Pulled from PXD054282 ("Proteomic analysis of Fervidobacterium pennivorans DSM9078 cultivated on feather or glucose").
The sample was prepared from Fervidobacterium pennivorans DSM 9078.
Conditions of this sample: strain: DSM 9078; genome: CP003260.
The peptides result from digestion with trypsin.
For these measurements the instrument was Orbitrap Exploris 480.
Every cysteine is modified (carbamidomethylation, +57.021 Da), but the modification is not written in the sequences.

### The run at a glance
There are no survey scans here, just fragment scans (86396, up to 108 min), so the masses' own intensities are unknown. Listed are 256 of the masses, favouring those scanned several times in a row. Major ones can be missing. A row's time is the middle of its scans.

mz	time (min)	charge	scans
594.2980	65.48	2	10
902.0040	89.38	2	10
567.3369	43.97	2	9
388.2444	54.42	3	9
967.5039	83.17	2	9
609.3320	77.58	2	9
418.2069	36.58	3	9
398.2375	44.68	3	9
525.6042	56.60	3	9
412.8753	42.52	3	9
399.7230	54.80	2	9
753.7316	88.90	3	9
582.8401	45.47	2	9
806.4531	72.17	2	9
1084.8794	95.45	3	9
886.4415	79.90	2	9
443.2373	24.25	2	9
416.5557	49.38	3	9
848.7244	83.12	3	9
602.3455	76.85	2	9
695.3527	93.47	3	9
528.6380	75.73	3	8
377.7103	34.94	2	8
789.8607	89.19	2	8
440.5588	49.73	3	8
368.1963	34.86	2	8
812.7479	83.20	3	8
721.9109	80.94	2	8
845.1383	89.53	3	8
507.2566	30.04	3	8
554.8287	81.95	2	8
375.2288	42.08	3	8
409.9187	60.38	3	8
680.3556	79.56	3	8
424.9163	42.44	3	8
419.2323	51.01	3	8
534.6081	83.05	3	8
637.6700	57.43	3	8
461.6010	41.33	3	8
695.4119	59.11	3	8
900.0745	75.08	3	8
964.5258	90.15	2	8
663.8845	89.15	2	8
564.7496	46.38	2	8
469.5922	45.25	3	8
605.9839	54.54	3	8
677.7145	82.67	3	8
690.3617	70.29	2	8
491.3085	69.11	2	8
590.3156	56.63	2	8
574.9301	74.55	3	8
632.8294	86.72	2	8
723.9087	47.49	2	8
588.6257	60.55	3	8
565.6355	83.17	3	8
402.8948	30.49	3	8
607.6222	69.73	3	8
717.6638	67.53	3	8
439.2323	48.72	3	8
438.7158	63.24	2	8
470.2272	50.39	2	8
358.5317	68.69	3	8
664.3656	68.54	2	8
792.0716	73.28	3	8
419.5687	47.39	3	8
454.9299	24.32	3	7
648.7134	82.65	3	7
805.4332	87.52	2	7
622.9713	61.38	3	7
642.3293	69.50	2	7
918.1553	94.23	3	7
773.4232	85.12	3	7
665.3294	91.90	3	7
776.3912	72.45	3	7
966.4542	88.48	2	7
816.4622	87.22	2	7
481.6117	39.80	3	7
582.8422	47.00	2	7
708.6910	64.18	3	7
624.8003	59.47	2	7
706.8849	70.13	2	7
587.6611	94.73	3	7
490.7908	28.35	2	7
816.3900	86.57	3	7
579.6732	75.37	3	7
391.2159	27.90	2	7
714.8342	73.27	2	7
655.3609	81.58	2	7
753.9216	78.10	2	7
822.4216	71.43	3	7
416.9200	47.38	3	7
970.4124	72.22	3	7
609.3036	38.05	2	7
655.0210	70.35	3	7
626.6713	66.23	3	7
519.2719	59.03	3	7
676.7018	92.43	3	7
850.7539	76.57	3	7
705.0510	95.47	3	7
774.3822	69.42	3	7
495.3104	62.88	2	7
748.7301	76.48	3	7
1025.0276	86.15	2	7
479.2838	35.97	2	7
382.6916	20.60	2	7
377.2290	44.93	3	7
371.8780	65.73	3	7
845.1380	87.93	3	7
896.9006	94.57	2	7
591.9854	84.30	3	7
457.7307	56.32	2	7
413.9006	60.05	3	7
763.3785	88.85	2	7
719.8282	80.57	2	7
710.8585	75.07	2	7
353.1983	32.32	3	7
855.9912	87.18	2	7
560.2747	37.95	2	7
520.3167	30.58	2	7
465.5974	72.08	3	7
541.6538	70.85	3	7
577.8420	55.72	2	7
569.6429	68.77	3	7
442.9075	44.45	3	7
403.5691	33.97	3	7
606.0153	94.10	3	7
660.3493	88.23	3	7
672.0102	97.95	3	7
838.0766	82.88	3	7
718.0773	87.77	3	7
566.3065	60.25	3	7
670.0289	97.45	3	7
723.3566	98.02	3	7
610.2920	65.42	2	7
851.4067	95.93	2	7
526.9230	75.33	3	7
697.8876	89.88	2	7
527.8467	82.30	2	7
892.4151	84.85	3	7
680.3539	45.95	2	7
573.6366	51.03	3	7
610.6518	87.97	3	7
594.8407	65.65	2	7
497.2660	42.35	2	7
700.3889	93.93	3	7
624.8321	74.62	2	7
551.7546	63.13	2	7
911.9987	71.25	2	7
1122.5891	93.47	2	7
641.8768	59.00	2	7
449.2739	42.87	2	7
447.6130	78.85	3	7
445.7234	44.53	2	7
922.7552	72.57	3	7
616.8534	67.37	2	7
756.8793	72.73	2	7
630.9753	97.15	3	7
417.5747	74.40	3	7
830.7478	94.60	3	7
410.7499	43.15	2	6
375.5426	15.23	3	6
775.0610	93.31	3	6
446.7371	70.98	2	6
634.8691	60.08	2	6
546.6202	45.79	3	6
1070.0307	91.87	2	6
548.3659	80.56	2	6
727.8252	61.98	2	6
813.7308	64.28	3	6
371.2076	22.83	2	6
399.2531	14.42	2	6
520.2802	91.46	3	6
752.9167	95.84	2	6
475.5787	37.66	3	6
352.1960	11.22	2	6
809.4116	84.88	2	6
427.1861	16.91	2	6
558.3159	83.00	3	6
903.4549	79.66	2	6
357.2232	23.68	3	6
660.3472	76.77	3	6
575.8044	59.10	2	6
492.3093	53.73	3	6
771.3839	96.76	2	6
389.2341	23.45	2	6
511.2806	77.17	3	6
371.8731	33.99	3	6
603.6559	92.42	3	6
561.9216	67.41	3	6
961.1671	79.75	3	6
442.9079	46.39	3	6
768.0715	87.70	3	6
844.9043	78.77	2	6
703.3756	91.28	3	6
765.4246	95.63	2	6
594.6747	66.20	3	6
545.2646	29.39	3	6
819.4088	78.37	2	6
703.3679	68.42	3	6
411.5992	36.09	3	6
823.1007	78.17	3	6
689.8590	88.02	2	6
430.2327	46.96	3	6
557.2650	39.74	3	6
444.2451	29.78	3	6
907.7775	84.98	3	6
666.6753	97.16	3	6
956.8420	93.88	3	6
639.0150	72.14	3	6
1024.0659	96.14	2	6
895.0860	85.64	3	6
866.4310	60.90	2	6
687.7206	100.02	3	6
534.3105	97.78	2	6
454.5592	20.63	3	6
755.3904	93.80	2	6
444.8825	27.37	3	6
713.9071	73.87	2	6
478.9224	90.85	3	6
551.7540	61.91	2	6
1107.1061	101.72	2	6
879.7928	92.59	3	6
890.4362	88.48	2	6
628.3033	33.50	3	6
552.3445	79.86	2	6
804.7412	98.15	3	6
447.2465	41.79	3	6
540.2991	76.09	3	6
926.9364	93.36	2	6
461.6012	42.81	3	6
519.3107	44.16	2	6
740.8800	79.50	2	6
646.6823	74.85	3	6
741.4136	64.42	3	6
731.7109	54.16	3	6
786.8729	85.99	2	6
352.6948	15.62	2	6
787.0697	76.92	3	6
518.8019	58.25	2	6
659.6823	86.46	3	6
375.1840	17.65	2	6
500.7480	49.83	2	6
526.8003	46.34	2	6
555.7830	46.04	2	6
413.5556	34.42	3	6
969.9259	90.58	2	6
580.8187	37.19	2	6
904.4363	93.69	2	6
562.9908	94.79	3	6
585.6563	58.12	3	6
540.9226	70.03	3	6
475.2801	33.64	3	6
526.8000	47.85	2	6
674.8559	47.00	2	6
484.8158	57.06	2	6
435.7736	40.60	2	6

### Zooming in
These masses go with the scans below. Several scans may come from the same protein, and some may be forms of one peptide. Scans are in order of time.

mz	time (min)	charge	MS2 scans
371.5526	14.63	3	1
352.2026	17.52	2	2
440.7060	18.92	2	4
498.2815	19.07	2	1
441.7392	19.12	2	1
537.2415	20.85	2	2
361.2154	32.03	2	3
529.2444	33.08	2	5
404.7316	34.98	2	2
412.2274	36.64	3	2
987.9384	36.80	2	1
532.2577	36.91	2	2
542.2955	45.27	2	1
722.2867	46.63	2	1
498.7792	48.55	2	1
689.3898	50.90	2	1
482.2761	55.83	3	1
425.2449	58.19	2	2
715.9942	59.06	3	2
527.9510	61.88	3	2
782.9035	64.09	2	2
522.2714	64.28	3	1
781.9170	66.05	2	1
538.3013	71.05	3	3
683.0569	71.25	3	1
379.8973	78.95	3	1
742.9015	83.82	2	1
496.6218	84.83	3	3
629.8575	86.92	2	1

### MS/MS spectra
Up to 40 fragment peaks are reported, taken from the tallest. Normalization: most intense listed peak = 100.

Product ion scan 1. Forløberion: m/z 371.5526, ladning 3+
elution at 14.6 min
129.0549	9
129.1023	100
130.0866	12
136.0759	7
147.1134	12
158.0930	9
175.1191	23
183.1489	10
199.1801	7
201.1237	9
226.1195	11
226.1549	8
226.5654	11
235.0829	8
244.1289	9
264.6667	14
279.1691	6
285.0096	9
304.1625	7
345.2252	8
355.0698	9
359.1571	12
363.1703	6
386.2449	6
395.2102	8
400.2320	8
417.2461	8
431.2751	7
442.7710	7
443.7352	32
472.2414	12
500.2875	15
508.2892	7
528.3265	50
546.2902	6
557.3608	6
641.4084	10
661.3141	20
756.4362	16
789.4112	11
Ranked matches:
1. LDKDIPQRK: very high
Protein: SMODS-associated and fused to various effectors domain-containing protein (Ferpe_1557, H9UDN1)
Fragment assignments:
y1-H2O: 129.1023
y1-NH3: 130.0866
y1: 147.1134
a2: 201.1237
y4²⁺: 264.6667
int DKD: 359.1571
y3: 431.2751
y7²⁺: 442.7710
b4: 472.2414
y8²⁺: 500.2875
y4: 528.3265
y5: 641.4084
y6: 756.4362
Probable co-eluting peptide: KVPKDEIER, charge 3, m/z 371.88; its peaks: y1 175.1191, y2 304.1625, y3 417.2461, y4 546.2902, y5 661.3141, y6 789.4112

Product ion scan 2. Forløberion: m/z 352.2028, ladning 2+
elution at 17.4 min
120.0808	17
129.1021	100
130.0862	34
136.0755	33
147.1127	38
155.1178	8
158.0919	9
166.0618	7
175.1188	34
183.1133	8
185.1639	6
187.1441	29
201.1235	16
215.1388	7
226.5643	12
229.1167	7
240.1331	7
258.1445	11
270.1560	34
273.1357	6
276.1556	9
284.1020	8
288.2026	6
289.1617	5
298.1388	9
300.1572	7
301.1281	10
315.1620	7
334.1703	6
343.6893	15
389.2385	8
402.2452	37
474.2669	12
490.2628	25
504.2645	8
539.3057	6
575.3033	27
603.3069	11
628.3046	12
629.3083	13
Ranked matches:
1. KGEISLG: low
Protein: SMODS-associated and fused to various effectors domain-containing protein (Ferpe_1557, H9UDN1), if the peptide is right
Fragment assignments:
b5²⁺: 258.1445
y3: 276.1556
b3-NH3: 298.1388
b3: 315.1620
parent-NH3²⁺: 343.6893
y4: 389.2385
y6: 575.3033

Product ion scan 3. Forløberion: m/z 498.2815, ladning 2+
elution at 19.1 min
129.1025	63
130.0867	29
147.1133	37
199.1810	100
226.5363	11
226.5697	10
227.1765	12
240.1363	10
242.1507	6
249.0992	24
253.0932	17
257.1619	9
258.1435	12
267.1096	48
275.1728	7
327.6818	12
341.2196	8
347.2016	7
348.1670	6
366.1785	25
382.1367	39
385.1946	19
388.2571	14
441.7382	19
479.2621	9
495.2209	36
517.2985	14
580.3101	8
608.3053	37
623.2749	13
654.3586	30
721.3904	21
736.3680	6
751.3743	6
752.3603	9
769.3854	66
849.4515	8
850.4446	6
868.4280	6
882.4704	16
Ranked matches:
1. LIDHEIQK: very high
Protein: ATP-dependent zinc metalloprotease FtsH (ftsH, H9UAJ7)
Fragment assignments:
y1-H2O: 129.1025
y1-NH3: 130.0867
y1: 147.1133
a2: 199.1810
b2: 227.1765
b4²⁺: 240.1363
int IQ: 242.1507
int HE-H2O: 249.0992
int DH: 253.0932
y2-H2O: 257.1619
y2-NH3: 258.1435
int HE: 267.1096
y2: 275.1728
y5²⁺: 327.6818
int IDH: 366.1785
int DHE: 382.1367
y6²⁺: 385.1946
y3: 388.2571
y7²⁺: 441.7382
b4: 479.2621
int IDHE: 495.2209
y4: 517.2985
a5: 580.3101
b5: 608.3053
y5: 654.3586
b6: 721.3904
y6-H2O: 751.3743
y6-NH3: 752.3603
y6: 769.3854
b7: 849.4515
y7: 882.4704

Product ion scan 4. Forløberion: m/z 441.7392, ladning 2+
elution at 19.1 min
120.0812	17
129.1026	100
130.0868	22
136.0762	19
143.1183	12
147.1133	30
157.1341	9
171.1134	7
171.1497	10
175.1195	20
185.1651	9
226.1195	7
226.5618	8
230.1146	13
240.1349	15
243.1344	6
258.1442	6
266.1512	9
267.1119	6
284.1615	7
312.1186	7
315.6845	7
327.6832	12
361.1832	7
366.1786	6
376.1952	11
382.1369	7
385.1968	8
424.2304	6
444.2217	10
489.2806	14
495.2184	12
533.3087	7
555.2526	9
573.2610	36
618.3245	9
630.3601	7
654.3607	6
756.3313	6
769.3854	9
Compared with scan 3, the neutral mass is about 113.08 Da lighter. The peaks in common include that scan's y1, y5, y5²⁺, y6 and y6²⁺. Shifted by that mass: scan 3's b4 to 366.1786 (b3 here), b5 to 495.2184 (b4 here).
Ranked matches:
1. IDHEIQK: very high
Protein: ATP-dependent zinc metalloprotease FtsH (ftsH, H9UAJ7)
Fragment assignments:
y1-H2O: 129.1026
y1-NH3: 130.0868
y1: 147.1133
y2-NH3: 258.1442
y5²⁺: 327.6832
b3: 366.1786
y6-H2O²⁺: 376.1952
int DHE: 382.1369
y6²⁺: 385.1968
b4: 495.2184
y5: 654.3607
y6: 769.3854

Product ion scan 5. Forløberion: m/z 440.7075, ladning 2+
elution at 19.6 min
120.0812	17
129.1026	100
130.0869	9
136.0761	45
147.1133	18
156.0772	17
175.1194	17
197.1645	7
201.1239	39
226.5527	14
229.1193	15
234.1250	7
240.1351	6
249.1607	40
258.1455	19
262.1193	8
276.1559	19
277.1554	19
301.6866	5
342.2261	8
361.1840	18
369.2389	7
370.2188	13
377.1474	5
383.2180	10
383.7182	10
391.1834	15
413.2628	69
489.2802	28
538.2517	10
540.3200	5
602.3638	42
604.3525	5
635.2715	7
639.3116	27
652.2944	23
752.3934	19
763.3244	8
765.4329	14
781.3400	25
Ranked matches:
1. VENFDEK: very high
Protein: SMODS-associated and fused to various effectors domain-containing protein (Ferpe_1557, H9UDN1)
Fragment assignments:
immonium F: 120.0812
y1-H2O: 129.1026
y1-NH3: 130.0869
y1: 147.1133
a2: 201.1239
b2: 229.1193
y2-H2O: 258.1455
y2: 276.1559
int NFD: 377.1474
y3: 391.1834
y4: 538.2517
y5-NH3: 635.2715
y5: 652.2944
y6-H2O: 763.3244
y6: 781.3400

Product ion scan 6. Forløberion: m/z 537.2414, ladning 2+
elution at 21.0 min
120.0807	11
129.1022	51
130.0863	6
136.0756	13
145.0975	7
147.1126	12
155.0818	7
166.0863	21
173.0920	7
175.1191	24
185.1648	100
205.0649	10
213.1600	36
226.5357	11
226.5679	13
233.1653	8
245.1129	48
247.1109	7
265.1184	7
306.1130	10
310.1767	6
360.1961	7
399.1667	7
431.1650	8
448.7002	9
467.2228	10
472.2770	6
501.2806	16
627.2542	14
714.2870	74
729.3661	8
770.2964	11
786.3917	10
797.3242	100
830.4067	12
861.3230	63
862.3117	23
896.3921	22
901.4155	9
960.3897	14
Ranked matches:
1. IVM(ox)SCYER: very high
Protein: ATP-dependent zinc metalloprotease FtsH (ftsH, H9UAJ7)
Fragment assignments:
immonium Y: 136.0756
y1: 175.1191
a2: 185.1648
b2: 213.1600
int VM(ox): 247.1109
b3: 360.1961
y6-CH4SO²⁺: 399.1667
y6²⁺: 431.1650
y3: 467.2228
y4: 627.2542
y5: 714.2870
y6-CH4SO: 797.3242
y6: 861.3230
y7-CH4SO: 896.3921
y7: 960.3897

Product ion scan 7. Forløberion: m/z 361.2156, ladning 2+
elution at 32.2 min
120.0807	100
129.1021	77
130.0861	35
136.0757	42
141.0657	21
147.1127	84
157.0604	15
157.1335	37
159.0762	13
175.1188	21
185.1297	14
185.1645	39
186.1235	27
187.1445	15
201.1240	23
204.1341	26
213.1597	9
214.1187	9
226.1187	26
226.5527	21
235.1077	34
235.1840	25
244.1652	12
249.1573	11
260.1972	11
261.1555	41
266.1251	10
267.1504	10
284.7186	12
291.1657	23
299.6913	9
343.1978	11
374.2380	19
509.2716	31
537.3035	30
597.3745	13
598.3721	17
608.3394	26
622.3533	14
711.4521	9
Ranked matches:
1. VLAFSGK: high
Protein: SMODS-associated and fused to various effectors domain-containing protein (Ferpe_1557, H9UDN1)
Fragment assignments:
immonium F: 120.0807
y1-H2O: 129.1021
y1-NH3: 130.0861
y1: 147.1127
a2: 185.1645
y2-H2O: 186.1235
y2: 204.1341
b2: 213.1597
y3: 291.1657
y5: 509.2716
y6: 622.3533

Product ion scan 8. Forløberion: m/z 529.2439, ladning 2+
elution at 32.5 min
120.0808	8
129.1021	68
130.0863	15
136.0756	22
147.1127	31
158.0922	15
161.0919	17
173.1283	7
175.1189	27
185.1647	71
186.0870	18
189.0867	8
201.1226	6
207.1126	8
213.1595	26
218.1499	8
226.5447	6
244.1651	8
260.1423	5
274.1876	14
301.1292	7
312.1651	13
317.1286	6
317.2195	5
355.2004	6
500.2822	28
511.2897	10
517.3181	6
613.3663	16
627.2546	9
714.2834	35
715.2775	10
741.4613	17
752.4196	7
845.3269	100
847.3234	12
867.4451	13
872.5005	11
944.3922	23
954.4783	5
Against scan 6, the neutral mass is about 15.99 Da lighter. The peaks in common include that scan's b2, y1, y4 and y5. Shifted by that mass: scan 6's y6 to 845.3269, y7 to 944.3922.
Ranked matches:
1. IVMSCYER: very high
Protein: ATP-dependent zinc metalloprotease FtsH (ftsH, H9UAJ7)
Fragment assignments:
immonium Y: 136.0756
y1-NH3: 158.0922
y1: 175.1189
a2: 185.1647
b2: 213.1595
y4: 627.2546
y5: 714.2834
y6: 845.3269
y7: 944.3922

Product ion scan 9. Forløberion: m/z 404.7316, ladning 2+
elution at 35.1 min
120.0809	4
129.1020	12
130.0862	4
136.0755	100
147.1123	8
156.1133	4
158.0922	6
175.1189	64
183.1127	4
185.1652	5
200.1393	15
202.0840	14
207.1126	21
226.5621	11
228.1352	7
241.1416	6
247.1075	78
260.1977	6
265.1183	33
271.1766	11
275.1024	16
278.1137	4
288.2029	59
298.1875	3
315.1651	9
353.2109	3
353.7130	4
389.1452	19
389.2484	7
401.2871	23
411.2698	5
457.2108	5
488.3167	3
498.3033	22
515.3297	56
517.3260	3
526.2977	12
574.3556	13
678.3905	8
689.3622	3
Ranked matches:
1. YAGEKIK: low
2. AYSNLLK: very low
Fragment assignments, assuming the first:
y1-H2O: 129.1020
y1-NH3: 130.0862
immonium Y: 136.0755
y1: 147.1123
a2: 207.1126
y2: 260.1977
int GEK: 315.1651
y4: 517.3260
y5: 574.3556

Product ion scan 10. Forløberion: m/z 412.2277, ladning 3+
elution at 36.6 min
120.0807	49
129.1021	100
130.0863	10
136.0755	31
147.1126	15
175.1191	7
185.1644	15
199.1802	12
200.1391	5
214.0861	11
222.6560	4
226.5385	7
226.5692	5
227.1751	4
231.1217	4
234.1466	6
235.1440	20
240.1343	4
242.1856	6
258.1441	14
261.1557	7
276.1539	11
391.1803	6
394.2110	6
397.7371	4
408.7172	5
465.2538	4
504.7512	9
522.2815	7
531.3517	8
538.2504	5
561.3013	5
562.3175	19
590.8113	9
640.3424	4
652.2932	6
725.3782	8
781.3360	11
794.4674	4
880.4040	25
Compared with scan 5, the neutral mass is about 354.26 Da heavier. The peaks in common include that scan's y1, y2, y3, y4, y5 and y6.
Ranked matches:
1. ILKVENFDEK: very high
Protein: SMODS-associated and fused to various effectors domain-containing protein (Ferpe_1557, H9UDN1)
Fragment assignments:
immonium F: 120.0807
y1-H2O: 129.1021
y1-NH3: 130.0863
y1: 147.1126
a2: 199.1802
b2: 227.1751
y2-H2O: 258.1441
y2: 276.1539
y3: 391.1803
y8²⁺: 504.7512
y4: 538.2504
y5: 652.2932
y6: 781.3360
y7: 880.4040

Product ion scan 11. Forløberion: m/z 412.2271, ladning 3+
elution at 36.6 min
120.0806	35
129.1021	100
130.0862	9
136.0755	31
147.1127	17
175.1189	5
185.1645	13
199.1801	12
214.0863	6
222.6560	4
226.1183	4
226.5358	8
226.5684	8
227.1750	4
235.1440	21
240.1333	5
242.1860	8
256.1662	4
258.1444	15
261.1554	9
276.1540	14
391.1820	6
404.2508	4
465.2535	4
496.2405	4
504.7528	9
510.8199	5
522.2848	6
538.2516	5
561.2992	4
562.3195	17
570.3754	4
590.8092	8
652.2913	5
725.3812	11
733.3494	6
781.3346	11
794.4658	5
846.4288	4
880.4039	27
The same precursor as scan 10 and at about the same time. Shared peaks include scan 10's y1, y2, y3, y4, y5, y6, y7 and y8²⁺.
Ranked matches:
1. ILKVENFDEK: very high
Protein: SMODS-associated and fused to various effectors domain-containing protein (Ferpe_1557, H9UDN1)
Fragment assignments:
immonium F: 120.0806
y1-H2O: 129.1021
y1-NH3: 130.0862
y1: 147.1127
a2: 199.1801
b2: 227.1750
y2-H2O: 258.1444
y2: 276.1540
y3: 391.1820
y8-NH3²⁺: 496.2405
y8²⁺: 504.7528
y4: 538.2516
y9²⁺: 561.2992
y5: 652.2913
y6: 781.3346
y7: 880.4039

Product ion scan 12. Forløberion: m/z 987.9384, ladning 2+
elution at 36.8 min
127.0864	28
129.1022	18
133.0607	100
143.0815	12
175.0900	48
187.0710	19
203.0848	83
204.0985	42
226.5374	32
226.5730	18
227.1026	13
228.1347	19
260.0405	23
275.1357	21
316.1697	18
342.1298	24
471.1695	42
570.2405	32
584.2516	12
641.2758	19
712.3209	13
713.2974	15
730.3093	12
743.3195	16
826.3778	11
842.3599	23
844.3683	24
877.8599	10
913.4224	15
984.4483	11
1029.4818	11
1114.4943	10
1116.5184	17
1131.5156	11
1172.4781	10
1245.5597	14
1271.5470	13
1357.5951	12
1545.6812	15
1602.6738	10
Ranked matches:
1. AMLNGNEESGKPEDEVAAN: very high
Protein: ATP-dependent zinc metalloprotease FtsH (ftsH, H9UAJ7)
Fragment assignments:
y1: 133.0607
int AA: 143.0815
a2: 175.0900
y2-NH3: 187.0710
b2: 203.0848
y2: 204.0985
int PE: 227.1026
int LN: 228.1347
y3: 275.1357
b3: 316.1697
int PED: 342.1298
int PEDE: 471.1695
int PEDEV: 570.2405
b6-NH3: 584.2516
int PEDEVA: 641.2758
b7-NH3: 713.2974
b7: 730.3093
b16-NH3²⁺: 842.3599
y8: 844.3683
y10: 1029.4818
b11-NH3: 1114.4943
y11: 1116.5184
b11: 1131.5156
y12: 1245.5597
b13: 1357.5951
y15: 1545.6812

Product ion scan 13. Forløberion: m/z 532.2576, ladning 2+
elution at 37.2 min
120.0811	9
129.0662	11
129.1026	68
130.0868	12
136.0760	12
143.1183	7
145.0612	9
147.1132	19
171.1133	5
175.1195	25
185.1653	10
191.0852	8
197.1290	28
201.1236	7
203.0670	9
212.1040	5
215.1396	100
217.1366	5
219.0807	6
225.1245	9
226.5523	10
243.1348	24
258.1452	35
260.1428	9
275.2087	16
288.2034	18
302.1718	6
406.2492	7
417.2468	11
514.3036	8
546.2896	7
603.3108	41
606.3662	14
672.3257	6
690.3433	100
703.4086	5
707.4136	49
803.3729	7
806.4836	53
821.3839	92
Ranked matches:
1. EIMSGEELR: very high
Protein: ATP-dependent zinc metalloprotease FtsH (ftsH, H9UAJ7)
Fragment assignments:
int SG: 145.0612
y1: 175.1195
int MS-CO: 191.0852
a2: 215.1396
int MS: 219.0807
b2-H2O: 225.1245
b2: 243.1348
y2: 288.2034
y3: 417.2468
y4: 546.2896
y5: 603.3108
y6: 690.3433
y7-H2O: 803.3729
y7: 821.3839

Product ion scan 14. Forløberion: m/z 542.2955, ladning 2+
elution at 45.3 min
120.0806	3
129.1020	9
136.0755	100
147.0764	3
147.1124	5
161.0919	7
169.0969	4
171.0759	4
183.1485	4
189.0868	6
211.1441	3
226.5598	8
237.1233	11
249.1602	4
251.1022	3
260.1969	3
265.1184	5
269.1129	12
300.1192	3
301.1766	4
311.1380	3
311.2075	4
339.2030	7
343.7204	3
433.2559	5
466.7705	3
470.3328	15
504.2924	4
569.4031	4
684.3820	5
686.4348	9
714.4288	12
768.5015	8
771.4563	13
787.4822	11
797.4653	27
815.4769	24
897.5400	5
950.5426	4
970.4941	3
Ranked matches:
1. IYRAPLTYS: very high
Protein: SMODS-associated and fused to various effectors domain-containing protein (Ferpe_1557, H9UDN1)
Fragment assignments:
immonium Y: 136.0755
int AP: 169.0969
int PL-CO: 183.1485
int PL: 211.1441
int TY-CO: 237.1233
a2: 249.1602
y2-H2O: 251.1022
int TY: 265.1184
y2: 269.1129
b5²⁺: 301.1766
b3: 433.2559
b4: 504.2924
a6: 686.4348
b6: 714.4288
a7: 787.4822
b7-H2O: 797.4653
b7: 815.4769
y8: 970.4941

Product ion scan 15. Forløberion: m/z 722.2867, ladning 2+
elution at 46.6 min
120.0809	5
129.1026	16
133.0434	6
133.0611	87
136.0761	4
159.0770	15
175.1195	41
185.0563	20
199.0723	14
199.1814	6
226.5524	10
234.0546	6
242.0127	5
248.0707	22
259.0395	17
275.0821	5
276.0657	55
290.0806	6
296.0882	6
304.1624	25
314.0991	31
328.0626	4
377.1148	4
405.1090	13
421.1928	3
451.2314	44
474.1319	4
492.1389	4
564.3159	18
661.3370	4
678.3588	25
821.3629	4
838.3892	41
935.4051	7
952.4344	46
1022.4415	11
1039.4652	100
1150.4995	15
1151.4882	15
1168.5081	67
Ranked matches:
1. DCESNCNLFER: very high
Protein: SMODS-associated and fused to various effectors domain-containing protein (Ferpe_1557, H9UDN1)
Fragment assignments:
immonium F: 120.0809
immonium C(cam): 133.0434
y1: 175.1195
a2: 248.0707
int NC: 275.0821
b2: 276.0657
int CE: 290.0806
y2: 304.1624
a3: 377.1148
b3: 405.1090
y3: 451.2314
b4-H2O: 474.1319
b4: 492.1389
y4: 564.3159
y5-NH3: 661.3370
y5: 678.3588
y6-NH3: 821.3629
y6: 838.3892
y7-NH3: 935.4051
y7: 952.4344
y8-NH3: 1022.4415
y8: 1039.4652
y9-H2O: 1150.4995
y9-NH3: 1151.4882
y9: 1168.5081

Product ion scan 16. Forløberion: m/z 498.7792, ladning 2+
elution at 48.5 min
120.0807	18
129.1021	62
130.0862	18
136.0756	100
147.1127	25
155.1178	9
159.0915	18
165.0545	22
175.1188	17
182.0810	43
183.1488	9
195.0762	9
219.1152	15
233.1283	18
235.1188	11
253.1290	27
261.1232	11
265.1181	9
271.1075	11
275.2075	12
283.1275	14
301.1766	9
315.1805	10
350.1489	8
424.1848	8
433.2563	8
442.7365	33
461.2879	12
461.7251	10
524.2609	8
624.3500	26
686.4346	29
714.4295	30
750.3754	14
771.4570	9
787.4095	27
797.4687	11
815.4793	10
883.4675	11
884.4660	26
Relative to scan 14, the neutral mass is about 87.03 Da lighter. The peaks in common include that scan's b3, b5²⁺, b6 and b7. Shifted by that mass: that scan's y2 to 182.0810 (y1 here), y8 to 883.4675 (y7 here).
Ranked matches:
1. IYRAPLTY: very high
Protein: SMODS-associated and fused to various effectors domain-containing protein (Ferpe_1557, H9UDN1)
Fragment assignments:
immonium Y: 136.0756
y1: 182.0810
y2-H2O: 265.1181
y2: 283.1275
b5²⁺: 301.1766
b3: 433.2563
a6: 686.4346
b6: 714.4295
b7-H2O: 797.4687
b7: 815.4793
y7: 883.4675

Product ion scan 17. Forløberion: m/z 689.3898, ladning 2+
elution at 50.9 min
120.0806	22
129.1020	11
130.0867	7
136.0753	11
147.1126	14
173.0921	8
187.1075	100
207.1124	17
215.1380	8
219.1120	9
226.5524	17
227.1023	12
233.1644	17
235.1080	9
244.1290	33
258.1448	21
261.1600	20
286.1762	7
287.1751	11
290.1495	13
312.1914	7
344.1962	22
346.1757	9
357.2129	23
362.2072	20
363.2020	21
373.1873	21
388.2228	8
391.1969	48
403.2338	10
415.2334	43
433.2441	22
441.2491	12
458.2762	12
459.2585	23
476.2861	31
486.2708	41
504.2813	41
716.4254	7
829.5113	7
Ranked matches:
1. AYSNLLKNDVLK: high
Protein: SMODS-associated and fused to various effectors domain-containing protein (Ferpe_1557, H9UDN1)
Fragment assignments:
y1-H2O: 129.1020
y1-NH3: 130.0867
immonium Y: 136.0753
y1: 147.1126
a2: 207.1124
b2: 235.1080
y6: 716.4254
y7: 829.5113

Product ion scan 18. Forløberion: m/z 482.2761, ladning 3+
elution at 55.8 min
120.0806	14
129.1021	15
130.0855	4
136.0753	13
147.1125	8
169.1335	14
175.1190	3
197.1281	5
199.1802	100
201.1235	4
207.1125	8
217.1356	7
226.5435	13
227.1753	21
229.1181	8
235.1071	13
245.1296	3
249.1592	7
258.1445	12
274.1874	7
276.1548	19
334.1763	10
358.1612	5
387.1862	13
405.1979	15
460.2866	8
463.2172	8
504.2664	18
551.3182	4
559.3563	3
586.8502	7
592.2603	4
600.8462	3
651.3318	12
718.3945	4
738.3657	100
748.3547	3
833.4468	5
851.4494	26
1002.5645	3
Ranked matches:
1. FPVVEADKVTLAR: high
Protein: SMODS-associated and fused to various effectors domain-containing protein (Ferpe_1557, H9UDN1)
Fragment assignments:
immonium F: 120.0806
y1: 175.1190
a2: 217.1356
b2: 245.1296
y4: 460.2866
y10²⁺: 551.3182
y5: 559.3563
y11²⁺: 600.8462
y9: 1002.5645
Probable co-eluting peptide: LLSFVEEK, charge 2, m/z 482.77; its peaks: y1 147.1125, b2 227.1753, y2 276.1548, y3 405.1979, y4 504.2664, y5 651.3318, y6 738.3657, y7 851.4494

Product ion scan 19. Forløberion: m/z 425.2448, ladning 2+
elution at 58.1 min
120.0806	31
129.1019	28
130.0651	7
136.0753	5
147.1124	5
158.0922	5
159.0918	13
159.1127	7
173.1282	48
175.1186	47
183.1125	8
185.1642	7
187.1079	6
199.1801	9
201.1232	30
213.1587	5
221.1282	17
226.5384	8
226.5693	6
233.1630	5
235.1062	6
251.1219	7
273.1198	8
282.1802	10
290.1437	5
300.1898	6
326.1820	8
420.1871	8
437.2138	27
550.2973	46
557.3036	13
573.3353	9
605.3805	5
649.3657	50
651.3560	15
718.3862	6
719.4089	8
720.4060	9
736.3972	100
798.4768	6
Ranked matches:
1. ISVLFDR: very high
Protein: SMODS-associated and fused to various effectors domain-containing protein (Ferpe_1557, H9UDN1)
Fragment assignments:
immonium F: 120.0806
y1-NH3: 158.0922
int SV-CO: 159.1127
a2: 173.1282
y1: 175.1186
b2-H2O: 183.1125
int VL-CO: 185.1642
int SV: 187.1079
b2: 201.1232
int VL: 213.1587
y2-NH3: 273.1198
b3-H2O: 282.1802
y2: 290.1437
b3: 300.1898
y3-NH3: 420.1871
y3: 437.2138
y4: 550.2973
y5: 649.3657
y6-H2O: 718.3862
y6: 736.3972

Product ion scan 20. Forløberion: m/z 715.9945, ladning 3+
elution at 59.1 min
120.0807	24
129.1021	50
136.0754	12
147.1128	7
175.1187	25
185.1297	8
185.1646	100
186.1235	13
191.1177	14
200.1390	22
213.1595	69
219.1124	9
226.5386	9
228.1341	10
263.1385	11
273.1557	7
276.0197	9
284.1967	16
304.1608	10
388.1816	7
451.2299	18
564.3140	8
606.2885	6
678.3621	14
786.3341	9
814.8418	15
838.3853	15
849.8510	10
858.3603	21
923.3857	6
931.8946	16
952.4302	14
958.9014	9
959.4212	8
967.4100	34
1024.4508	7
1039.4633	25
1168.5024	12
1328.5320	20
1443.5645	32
Compared with scan 15, the neutral mass is about 702.40 Da heavier. Recurring here: that scan's y2, y3, y4, y5, y6, y7, y8 and y9.
Ranked matches:
1. VLAFSGKDCESNCNLFER: very high
Protein: SMODS-associated and fused to various effectors domain-containing protein (Ferpe_1557, H9UDN1)
Fragment assignments:
immonium F: 120.0807
y1: 175.1187
int LA: 185.1297
a2: 185.1646
int GK: 186.1235
int AF-CO: 191.1177
int NL-CO: 200.1390
b2: 213.1595
int AF: 219.1124
int NL: 228.1341
int SGK: 273.1557
b3: 284.1967
y2: 304.1608
int SGKD: 388.1816
y3: 451.2299
y4: 564.3140
y5: 678.3621
y12²⁺: 786.3341
y13²⁺: 814.8418
y6: 838.3853
y14-NH3²⁺: 849.8510
y14²⁺: 858.3603
y15-NH3²⁺: 923.3857
y15²⁺: 931.8946
y7: 952.4302
y16-NH3²⁺: 958.9014
y16²⁺: 967.4100
y8: 1039.4633
y9: 1168.5024
y10: 1328.5320
y11: 1443.5645

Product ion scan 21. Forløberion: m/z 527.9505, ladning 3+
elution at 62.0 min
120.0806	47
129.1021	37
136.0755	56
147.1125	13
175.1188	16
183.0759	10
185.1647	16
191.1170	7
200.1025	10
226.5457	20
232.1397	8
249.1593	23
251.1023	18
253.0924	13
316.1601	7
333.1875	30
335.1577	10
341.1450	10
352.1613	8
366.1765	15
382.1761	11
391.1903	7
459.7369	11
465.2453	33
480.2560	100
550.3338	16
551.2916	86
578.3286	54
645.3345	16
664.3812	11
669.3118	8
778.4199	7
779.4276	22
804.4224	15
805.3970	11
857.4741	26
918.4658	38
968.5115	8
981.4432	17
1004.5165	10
Ranked matches:
1. LVDHIPENLAFTGR: very high
Protein: SMODS-associated and fused to various effectors domain-containing protein (Ferpe_1557, H9UDN1)
Fragment assignments:
immonium F: 120.0806
y1: 175.1188
a2: 185.1647
y2: 232.1397
int DH: 253.0924
y3-NH3: 316.1601
y3: 333.1875
int PEN: 341.1450
int VDH: 352.1613
int DHI: 366.1765
b8²⁺: 459.7369
b4: 465.2453
y4: 480.2560
a5: 550.3338
y5: 551.2916
b5: 578.3286
y6: 664.3812
y7: 778.4199
b7: 804.4224
b8: 918.4658
y9: 1004.5165

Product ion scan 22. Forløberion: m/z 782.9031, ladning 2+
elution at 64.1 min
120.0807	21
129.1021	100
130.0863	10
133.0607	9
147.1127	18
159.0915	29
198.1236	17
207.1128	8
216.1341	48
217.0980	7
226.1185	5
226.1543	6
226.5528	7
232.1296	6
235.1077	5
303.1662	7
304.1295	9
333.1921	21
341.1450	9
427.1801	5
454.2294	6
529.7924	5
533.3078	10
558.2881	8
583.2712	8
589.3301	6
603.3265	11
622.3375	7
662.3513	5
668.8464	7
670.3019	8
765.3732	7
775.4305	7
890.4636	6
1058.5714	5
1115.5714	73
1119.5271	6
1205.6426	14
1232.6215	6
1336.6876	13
Ranked matches:
1. FSSKPQDIESLWK: very high
Protein: SMODS-associated and fused to various effectors domain-containing protein (Ferpe_1557, H9UDN1)
Fragment assignments:
immonium F: 120.0807
y1-H2O: 129.1021
y1-NH3: 130.0863
y1: 147.1127
immonium W: 159.0915
int PQ-CO: 198.1236
a2: 207.1128
int SK: 216.1341
b2-H2O: 217.0980
int PQ: 226.1185
int KP: 226.1543
b2: 235.1077
int SSK: 303.1662
b3-H2O: 304.1295
y2: 333.1921
int PQD: 341.1450
int PQDI: 454.2294
y4: 533.3078
y9²⁺: 558.2881
int PQDIE: 583.2712
y10²⁺: 622.3375
y5: 662.3513
int PQDIES: 670.3019
y6: 775.4305
y7: 890.4636
y9: 1115.5714
b10: 1119.5271
b11: 1232.6215

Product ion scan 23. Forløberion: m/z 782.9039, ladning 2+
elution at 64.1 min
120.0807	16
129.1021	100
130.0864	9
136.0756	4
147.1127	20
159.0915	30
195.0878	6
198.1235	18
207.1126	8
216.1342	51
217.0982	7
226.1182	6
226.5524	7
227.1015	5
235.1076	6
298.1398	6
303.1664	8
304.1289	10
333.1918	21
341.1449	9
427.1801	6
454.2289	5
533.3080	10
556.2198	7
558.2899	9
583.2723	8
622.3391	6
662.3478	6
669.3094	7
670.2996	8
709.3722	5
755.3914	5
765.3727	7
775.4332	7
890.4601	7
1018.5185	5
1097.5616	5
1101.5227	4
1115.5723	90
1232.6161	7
Same precursor as scan 22 and at about the same time. The peaks in common include scan 22's y2, y4, y5, y6, y7, y9, y9²⁺ and y10²⁺.
Ranked matches:
1. FSSKPQDIESLWK: very high
Protein: SMODS-associated and fused to various effectors domain-containing protein (Ferpe_1557, H9UDN1)
Fragment assignments:
immonium F: 120.0807
y1-H2O: 129.1021
y1-NH3: 130.0864
y1: 147.1127
immonium W: 159.0915
int PQ-CO: 198.1235
a2: 207.1126
int SK: 216.1342
b2-H2O: 217.0982
int PQ: 226.1182
b2: 235.1076
int SSK: 303.1664
b3-H2O: 304.1289
y2: 333.1918
int PQD: 341.1449
int PQDI: 454.2289
y4: 533.3080
y9²⁺: 558.2899
int PQDIE: 583.2723
y10²⁺: 622.3391
y5: 662.3478
int PQDIES: 670.2996
y12²⁺: 709.3722
y6: 775.4332
y7: 890.4601
y8: 1018.5185
y9-H2O: 1097.5616
b10-H2O: 1101.5227
y9: 1115.5723
b11: 1232.6161

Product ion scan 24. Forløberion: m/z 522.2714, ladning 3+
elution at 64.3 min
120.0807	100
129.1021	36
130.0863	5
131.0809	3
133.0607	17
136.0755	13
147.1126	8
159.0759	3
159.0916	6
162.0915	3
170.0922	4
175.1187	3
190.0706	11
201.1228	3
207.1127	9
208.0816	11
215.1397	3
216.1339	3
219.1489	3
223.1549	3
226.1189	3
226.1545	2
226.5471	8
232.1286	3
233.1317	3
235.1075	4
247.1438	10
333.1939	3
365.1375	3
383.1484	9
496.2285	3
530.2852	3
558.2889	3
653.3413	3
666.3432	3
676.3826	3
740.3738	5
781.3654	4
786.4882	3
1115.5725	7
Same neutral mass as scan 22, at another charge and at about the same time. Recurring here: that scan's b2, y1, y2, y9 and y9²⁺.
Ranked matches:
1. FSSKPQDIESLWK: high
Protein: SMODS-associated and fused to various effectors domain-containing protein (Ferpe_1557, H9UDN1)
Fragment assignments:
immonium F: 120.0807
y1-H2O: 129.1021
y1-NH3: 130.0863
y1: 147.1126
immonium W: 159.0916
int SL: 201.1228
a2: 207.1127
int SK: 216.1339
int PQ: 226.1189
int KP: 226.1545
b2: 235.1075
y2: 333.1939
y9²⁺: 558.2889
y9: 1115.5725

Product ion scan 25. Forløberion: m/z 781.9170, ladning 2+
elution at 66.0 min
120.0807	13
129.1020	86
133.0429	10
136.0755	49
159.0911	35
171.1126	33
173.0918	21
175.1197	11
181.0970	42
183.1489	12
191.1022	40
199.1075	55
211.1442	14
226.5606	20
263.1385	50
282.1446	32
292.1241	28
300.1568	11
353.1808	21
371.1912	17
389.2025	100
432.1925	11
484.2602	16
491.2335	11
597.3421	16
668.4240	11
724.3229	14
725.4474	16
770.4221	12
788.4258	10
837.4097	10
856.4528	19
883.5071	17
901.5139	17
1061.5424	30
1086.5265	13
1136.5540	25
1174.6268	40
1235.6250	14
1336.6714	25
Ranked matches: not identified

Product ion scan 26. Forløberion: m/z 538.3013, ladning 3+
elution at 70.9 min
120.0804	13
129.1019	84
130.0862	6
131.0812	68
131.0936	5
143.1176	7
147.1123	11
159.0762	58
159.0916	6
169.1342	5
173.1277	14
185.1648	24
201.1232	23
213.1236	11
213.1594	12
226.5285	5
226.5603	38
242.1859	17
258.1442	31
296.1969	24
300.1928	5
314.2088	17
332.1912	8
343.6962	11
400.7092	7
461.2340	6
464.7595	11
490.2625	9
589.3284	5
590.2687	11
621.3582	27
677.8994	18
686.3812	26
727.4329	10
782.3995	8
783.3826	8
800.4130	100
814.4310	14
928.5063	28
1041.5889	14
Ranked matches:
1. KGEISLGEIPVDLSR: high
Protein: SMODS-associated and fused to various effectors domain-containing protein (Ferpe_1557, H9UDN1)
Fragment assignments:
b5²⁺: 258.1442
y6²⁺: 343.6962
y8²⁺: 464.7595
y4: 490.2625
y5: 589.3284
y6: 686.3812
b8: 814.4310
y8: 928.5063
Probable co-eluting peptide: SAVLSLLKPIEENAK, charge 3, m/z 537.98; its peaks: y1 147.1123, b2 159.0762, y3 332.1912, y4 461.2340, y7 800.4130, y9 1041.5889

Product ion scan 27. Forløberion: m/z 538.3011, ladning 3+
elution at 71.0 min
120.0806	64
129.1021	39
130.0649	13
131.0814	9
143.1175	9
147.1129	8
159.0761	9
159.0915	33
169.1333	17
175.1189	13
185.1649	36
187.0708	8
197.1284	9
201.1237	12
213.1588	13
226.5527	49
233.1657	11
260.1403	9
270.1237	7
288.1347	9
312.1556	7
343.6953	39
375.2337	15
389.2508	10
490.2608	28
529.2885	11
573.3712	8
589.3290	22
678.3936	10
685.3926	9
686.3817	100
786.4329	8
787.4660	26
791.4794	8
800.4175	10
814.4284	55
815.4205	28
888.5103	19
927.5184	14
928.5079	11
The same precursor as scan 26 and at about the same time. Shared peaks include scan 26's b8, y4, y5, y6, y6²⁺ and y8.
Ranked matches:
1. KGEISLGEIPVDLSR: very high
Protein: SMODS-associated and fused to various effectors domain-containing protein (Ferpe_1557, H9UDN1)
Fragment assignments:
y1: 175.1189
int PVD: 312.1556
y6²⁺: 343.6953
y3: 375.2337
y4: 490.2608
y5: 589.3290
b7: 685.3926
y6: 686.3817
a8: 786.4329
b8: 814.4284
b9: 927.5184
y8: 928.5079

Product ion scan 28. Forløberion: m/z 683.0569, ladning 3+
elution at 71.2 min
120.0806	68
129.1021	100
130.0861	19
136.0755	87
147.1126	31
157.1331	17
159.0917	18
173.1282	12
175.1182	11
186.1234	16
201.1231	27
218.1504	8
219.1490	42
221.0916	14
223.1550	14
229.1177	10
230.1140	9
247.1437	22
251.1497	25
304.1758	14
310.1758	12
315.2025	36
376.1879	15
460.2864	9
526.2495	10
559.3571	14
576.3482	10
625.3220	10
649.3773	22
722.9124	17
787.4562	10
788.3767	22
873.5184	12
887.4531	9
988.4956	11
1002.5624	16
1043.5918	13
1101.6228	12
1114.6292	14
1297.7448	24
Against scan 18, this peptide measures about 602.34 Da heavier. Shared peaks include that scan's y1, y4, y5 and y9.
Ranked matches:
1. FVEVKFPVVEADKVTLAR: very high
Protein: SMODS-associated and fused to various effectors domain-containing protein (Ferpe_1557, H9UDN1)
Fragment assignments:
immonium F: 120.0806
y1: 175.1182
a2: 219.1490
b2: 247.1437
b3: 376.1879
y4: 460.2864
y5: 559.3571
y12²⁺: 649.3773
y13²⁺: 722.9124
y8: 873.5184
y9: 1002.5624
y10: 1101.6228
y12: 1297.7448

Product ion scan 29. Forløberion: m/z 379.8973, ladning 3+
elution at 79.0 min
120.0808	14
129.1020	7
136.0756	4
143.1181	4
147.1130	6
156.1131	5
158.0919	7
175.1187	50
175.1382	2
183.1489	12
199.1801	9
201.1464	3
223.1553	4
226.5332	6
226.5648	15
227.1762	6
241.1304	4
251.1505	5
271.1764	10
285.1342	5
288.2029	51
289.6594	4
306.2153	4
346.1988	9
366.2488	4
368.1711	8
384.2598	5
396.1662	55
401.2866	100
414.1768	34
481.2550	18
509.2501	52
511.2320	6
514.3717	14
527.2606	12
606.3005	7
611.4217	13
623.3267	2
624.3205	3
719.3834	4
Ranked matches:
1. EFHIPILLR: very high
Protein: SMODS-associated and fused to various effectors domain-containing protein (Ferpe_1557, H9UDN1)
Fragment assignments:
immonium F: 120.0808
y1-NH3: 158.0919
y1: 175.1187
int IL-CO: 199.1801
y3²⁺: 201.1464
int HI-CO: 223.1553
int IL: 227.1762
int HI: 251.1505
y2-NH3: 271.1764
int FH: 285.1342
y2: 288.2029
y5²⁺: 306.2153
y3-NH3: 384.2598
b3-H2O: 396.1662
y3: 401.2866
b3: 414.1768
b4-H2O: 509.2501
y4: 514.3717
b4: 527.2606
b5-H2O: 606.3005
y5: 611.4217
b6-H2O: 719.3834

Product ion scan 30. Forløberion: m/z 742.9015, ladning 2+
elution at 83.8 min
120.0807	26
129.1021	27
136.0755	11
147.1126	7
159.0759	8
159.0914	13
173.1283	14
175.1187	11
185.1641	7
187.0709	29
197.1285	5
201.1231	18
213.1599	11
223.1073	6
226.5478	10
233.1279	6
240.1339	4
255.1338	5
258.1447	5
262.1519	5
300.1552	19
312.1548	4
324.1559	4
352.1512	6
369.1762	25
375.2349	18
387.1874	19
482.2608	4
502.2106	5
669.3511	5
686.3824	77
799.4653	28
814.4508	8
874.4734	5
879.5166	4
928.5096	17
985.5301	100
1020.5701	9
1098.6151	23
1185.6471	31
Against scan 27, the neutral mass is about 128.09 Da lighter. The peaks in common include that scan's y1, y3, y6 and y8.
Ranked matches:
1. GEISLGEIPVDLSR: very high
Protein: SMODS-associated and fused to various effectors domain-containing protein (Ferpe_1557, H9UDN1)
Fragment assignments:
a2: 159.0759
int IS-CO: 173.1283
y1: 175.1187
b2: 187.0709
int PV: 197.1285
int IS: 201.1231
int SLG-H2O: 240.1339
int SLG: 258.1447
y2: 262.1519
b3: 300.1552
int PVD: 312.1548
b4-H2O: 369.1762
y3: 375.2349
b4: 387.1874
b5-H2O: 482.2608
y6-NH3: 669.3511
y6: 686.3824
y7: 799.4653
y8: 928.5096
y9: 985.5301
y10: 1098.6151
y11: 1185.6471

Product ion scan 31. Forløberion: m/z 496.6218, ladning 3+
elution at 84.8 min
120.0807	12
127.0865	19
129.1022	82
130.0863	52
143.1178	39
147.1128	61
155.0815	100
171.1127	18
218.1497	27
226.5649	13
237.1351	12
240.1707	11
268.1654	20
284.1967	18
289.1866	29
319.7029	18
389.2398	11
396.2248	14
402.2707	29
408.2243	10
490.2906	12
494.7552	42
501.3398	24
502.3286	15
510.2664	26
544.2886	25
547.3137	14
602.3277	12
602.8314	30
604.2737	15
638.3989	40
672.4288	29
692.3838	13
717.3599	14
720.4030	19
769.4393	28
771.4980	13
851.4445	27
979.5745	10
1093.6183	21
Ranked matches:
1. TKMDQIVAVLLEK: very high
Protein: ATP-dependent zinc metalloprotease FtsH (ftsH, H9UAJ7)
Fragment assignments:
y1-H2O: 129.1022
y1-NH3: 130.0863
y1: 147.1128
int IVA: 284.1967
y3: 389.2398
y4: 502.3286
b5: 604.2737
y6: 672.4288
b6: 717.3599
y7: 771.4980

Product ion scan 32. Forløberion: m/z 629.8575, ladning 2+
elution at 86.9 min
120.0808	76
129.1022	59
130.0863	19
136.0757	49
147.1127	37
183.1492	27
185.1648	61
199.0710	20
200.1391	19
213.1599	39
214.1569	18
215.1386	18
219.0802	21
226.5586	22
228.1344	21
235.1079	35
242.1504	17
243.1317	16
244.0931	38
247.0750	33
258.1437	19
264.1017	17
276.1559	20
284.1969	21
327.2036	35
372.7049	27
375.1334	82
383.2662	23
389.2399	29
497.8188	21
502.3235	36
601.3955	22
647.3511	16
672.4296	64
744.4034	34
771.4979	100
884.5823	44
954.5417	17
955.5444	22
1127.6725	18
Relative to scan 31, this peptide measures about 229.14 Da lighter. Shared peaks include that scan's y1, y3, y4, y6 and y7. Shifted by that mass: that scan's b5 to 375.1334 (b3 here).
Ranked matches:
1. MDQIVAVLLEK: very high
Protein: ATP-dependent zinc metalloprotease FtsH (ftsH, H9UAJ7)
Fragment assignments:
y1-H2O: 129.1022
y1-NH3: 130.0863
y1: 147.1127
int IV-CO: 185.1648
int IV: 213.1599
int QI-CO: 214.1569
a2: 219.0802
int QI: 242.1504
int DQ: 244.0931
b2: 247.0750
y2-H2O: 258.1437
y2: 276.1559
int IVA: 284.1969
b3: 375.1334
int IVAV: 383.2662
y3: 389.2399
y9-H2O²⁺: 497.8188
y4: 502.3235
y5: 601.3955
y6: 672.4296
y7: 771.4979
y8: 884.5823
y10: 1127.6725

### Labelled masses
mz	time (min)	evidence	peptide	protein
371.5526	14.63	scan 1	LDKDIPQRK	SMODS-associated and fused to various effectors domain-containing protein (H9UDN1)
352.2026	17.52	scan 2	KGEISLG (uncertain)	SMODS-associated and fused to various effectors domain-containing protein (H9UDN1), if the peptide is right
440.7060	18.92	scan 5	VENFDEK	SMODS-associated and fused to various effectors domain-containing protein (H9UDN1)
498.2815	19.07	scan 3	LIDHEIQK	ftsH
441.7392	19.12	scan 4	IDHEIQK	ftsH
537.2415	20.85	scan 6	IVM(ox)SCYER	ftsH
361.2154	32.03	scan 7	VLAFSGK	SMODS-associated and fused to various effectors domain-containing protein (H9UDN1)
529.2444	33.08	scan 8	IVMSCYER	ftsH
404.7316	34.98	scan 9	YAGEKIK (only a guess)	-
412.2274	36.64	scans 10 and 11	ILKVENFDEK	SMODS-associated and fused to various effectors domain-containing protein (H9UDN1)
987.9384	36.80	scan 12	AMLNGNEESGKPEDEVAAN	ftsH
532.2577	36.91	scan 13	EIMSGEELR	ftsH
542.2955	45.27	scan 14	IYRAPLTYS	SMODS-associated and fused to various effectors domain-containing protein (H9UDN1)
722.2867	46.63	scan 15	DCESNCNLFER	SMODS-associated and fused to various effectors domain-containing protein (H9UDN1)
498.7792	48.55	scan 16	IYRAPLTY	SMODS-associated and fused to various effectors domain-containing protein (H9UDN1)
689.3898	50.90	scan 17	AYSNLLKNDVLK	SMODS-associated and fused to various effectors domain-containing protein (H9UDN1)
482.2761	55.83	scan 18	FPVVEADKVTLAR	SMODS-associated and fused to various effectors domain-containing protein (H9UDN1)
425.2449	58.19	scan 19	ISVLFDR	SMODS-associated and fused to various effectors domain-containing protein (H9UDN1)
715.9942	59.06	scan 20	VLAFSGKDCESNCNLFER	SMODS-associated and fused to various effectors domain-containing protein (H9UDN1)
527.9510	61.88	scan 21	LVDHIPENLAFTGR	SMODS-associated and fused to various effectors domain-containing protein (H9UDN1)
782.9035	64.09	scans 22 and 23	FSSKPQDIESLWK	SMODS-associated and fused to various effectors domain-containing protein (H9UDN1)
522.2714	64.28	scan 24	FSSKPQDIESLWK	SMODS-associated and fused to various effectors domain-containing protein (H9UDN1)
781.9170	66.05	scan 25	unknown	-
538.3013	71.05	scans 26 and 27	KGEISLGEIPVDLSR	SMODS-associated and fused to various effectors domain-containing protein (H9UDN1)
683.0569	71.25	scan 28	FVEVKFPVVEADKVTLAR	SMODS-associated and fused to various effectors domain-containing protein (H9UDN1)
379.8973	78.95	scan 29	EFHIPILLR	SMODS-associated and fused to various effectors domain-containing protein (H9UDN1)
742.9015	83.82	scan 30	GEISLGEIPVDLSR	SMODS-associated and fused to various effectors domain-containing protein (H9UDN1)
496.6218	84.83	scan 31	TKMDQIVAVLLEK	ftsH
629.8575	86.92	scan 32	MDQIVAVLLEK	ftsH

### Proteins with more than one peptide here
- Scans 1, 5, 7, 10, 11, 14, 15, 16, 17, 18, 19, 20, 21, 22, 23, 24, 26, 27, 28, 29 and 30: 17 peptides of SMODS-associated and fused to various effectors domain-containing protein (Ferpe_1557, H9UDN1). These scans cover residues 2-13, 20-43, 88-105, 136-142, 158-171, 178-187, 218-239 and 245-271 of its 498 residues. Scan 2 may belong here too.
- Scans 3, 4, 6, 8, 12, 13, 31 and 32: 7 peptides of ATP-dependent zinc metalloprotease FtsH (ftsH, H9UAJ7). These scans cover residues 551-566 and 576-616 of its 616 residues.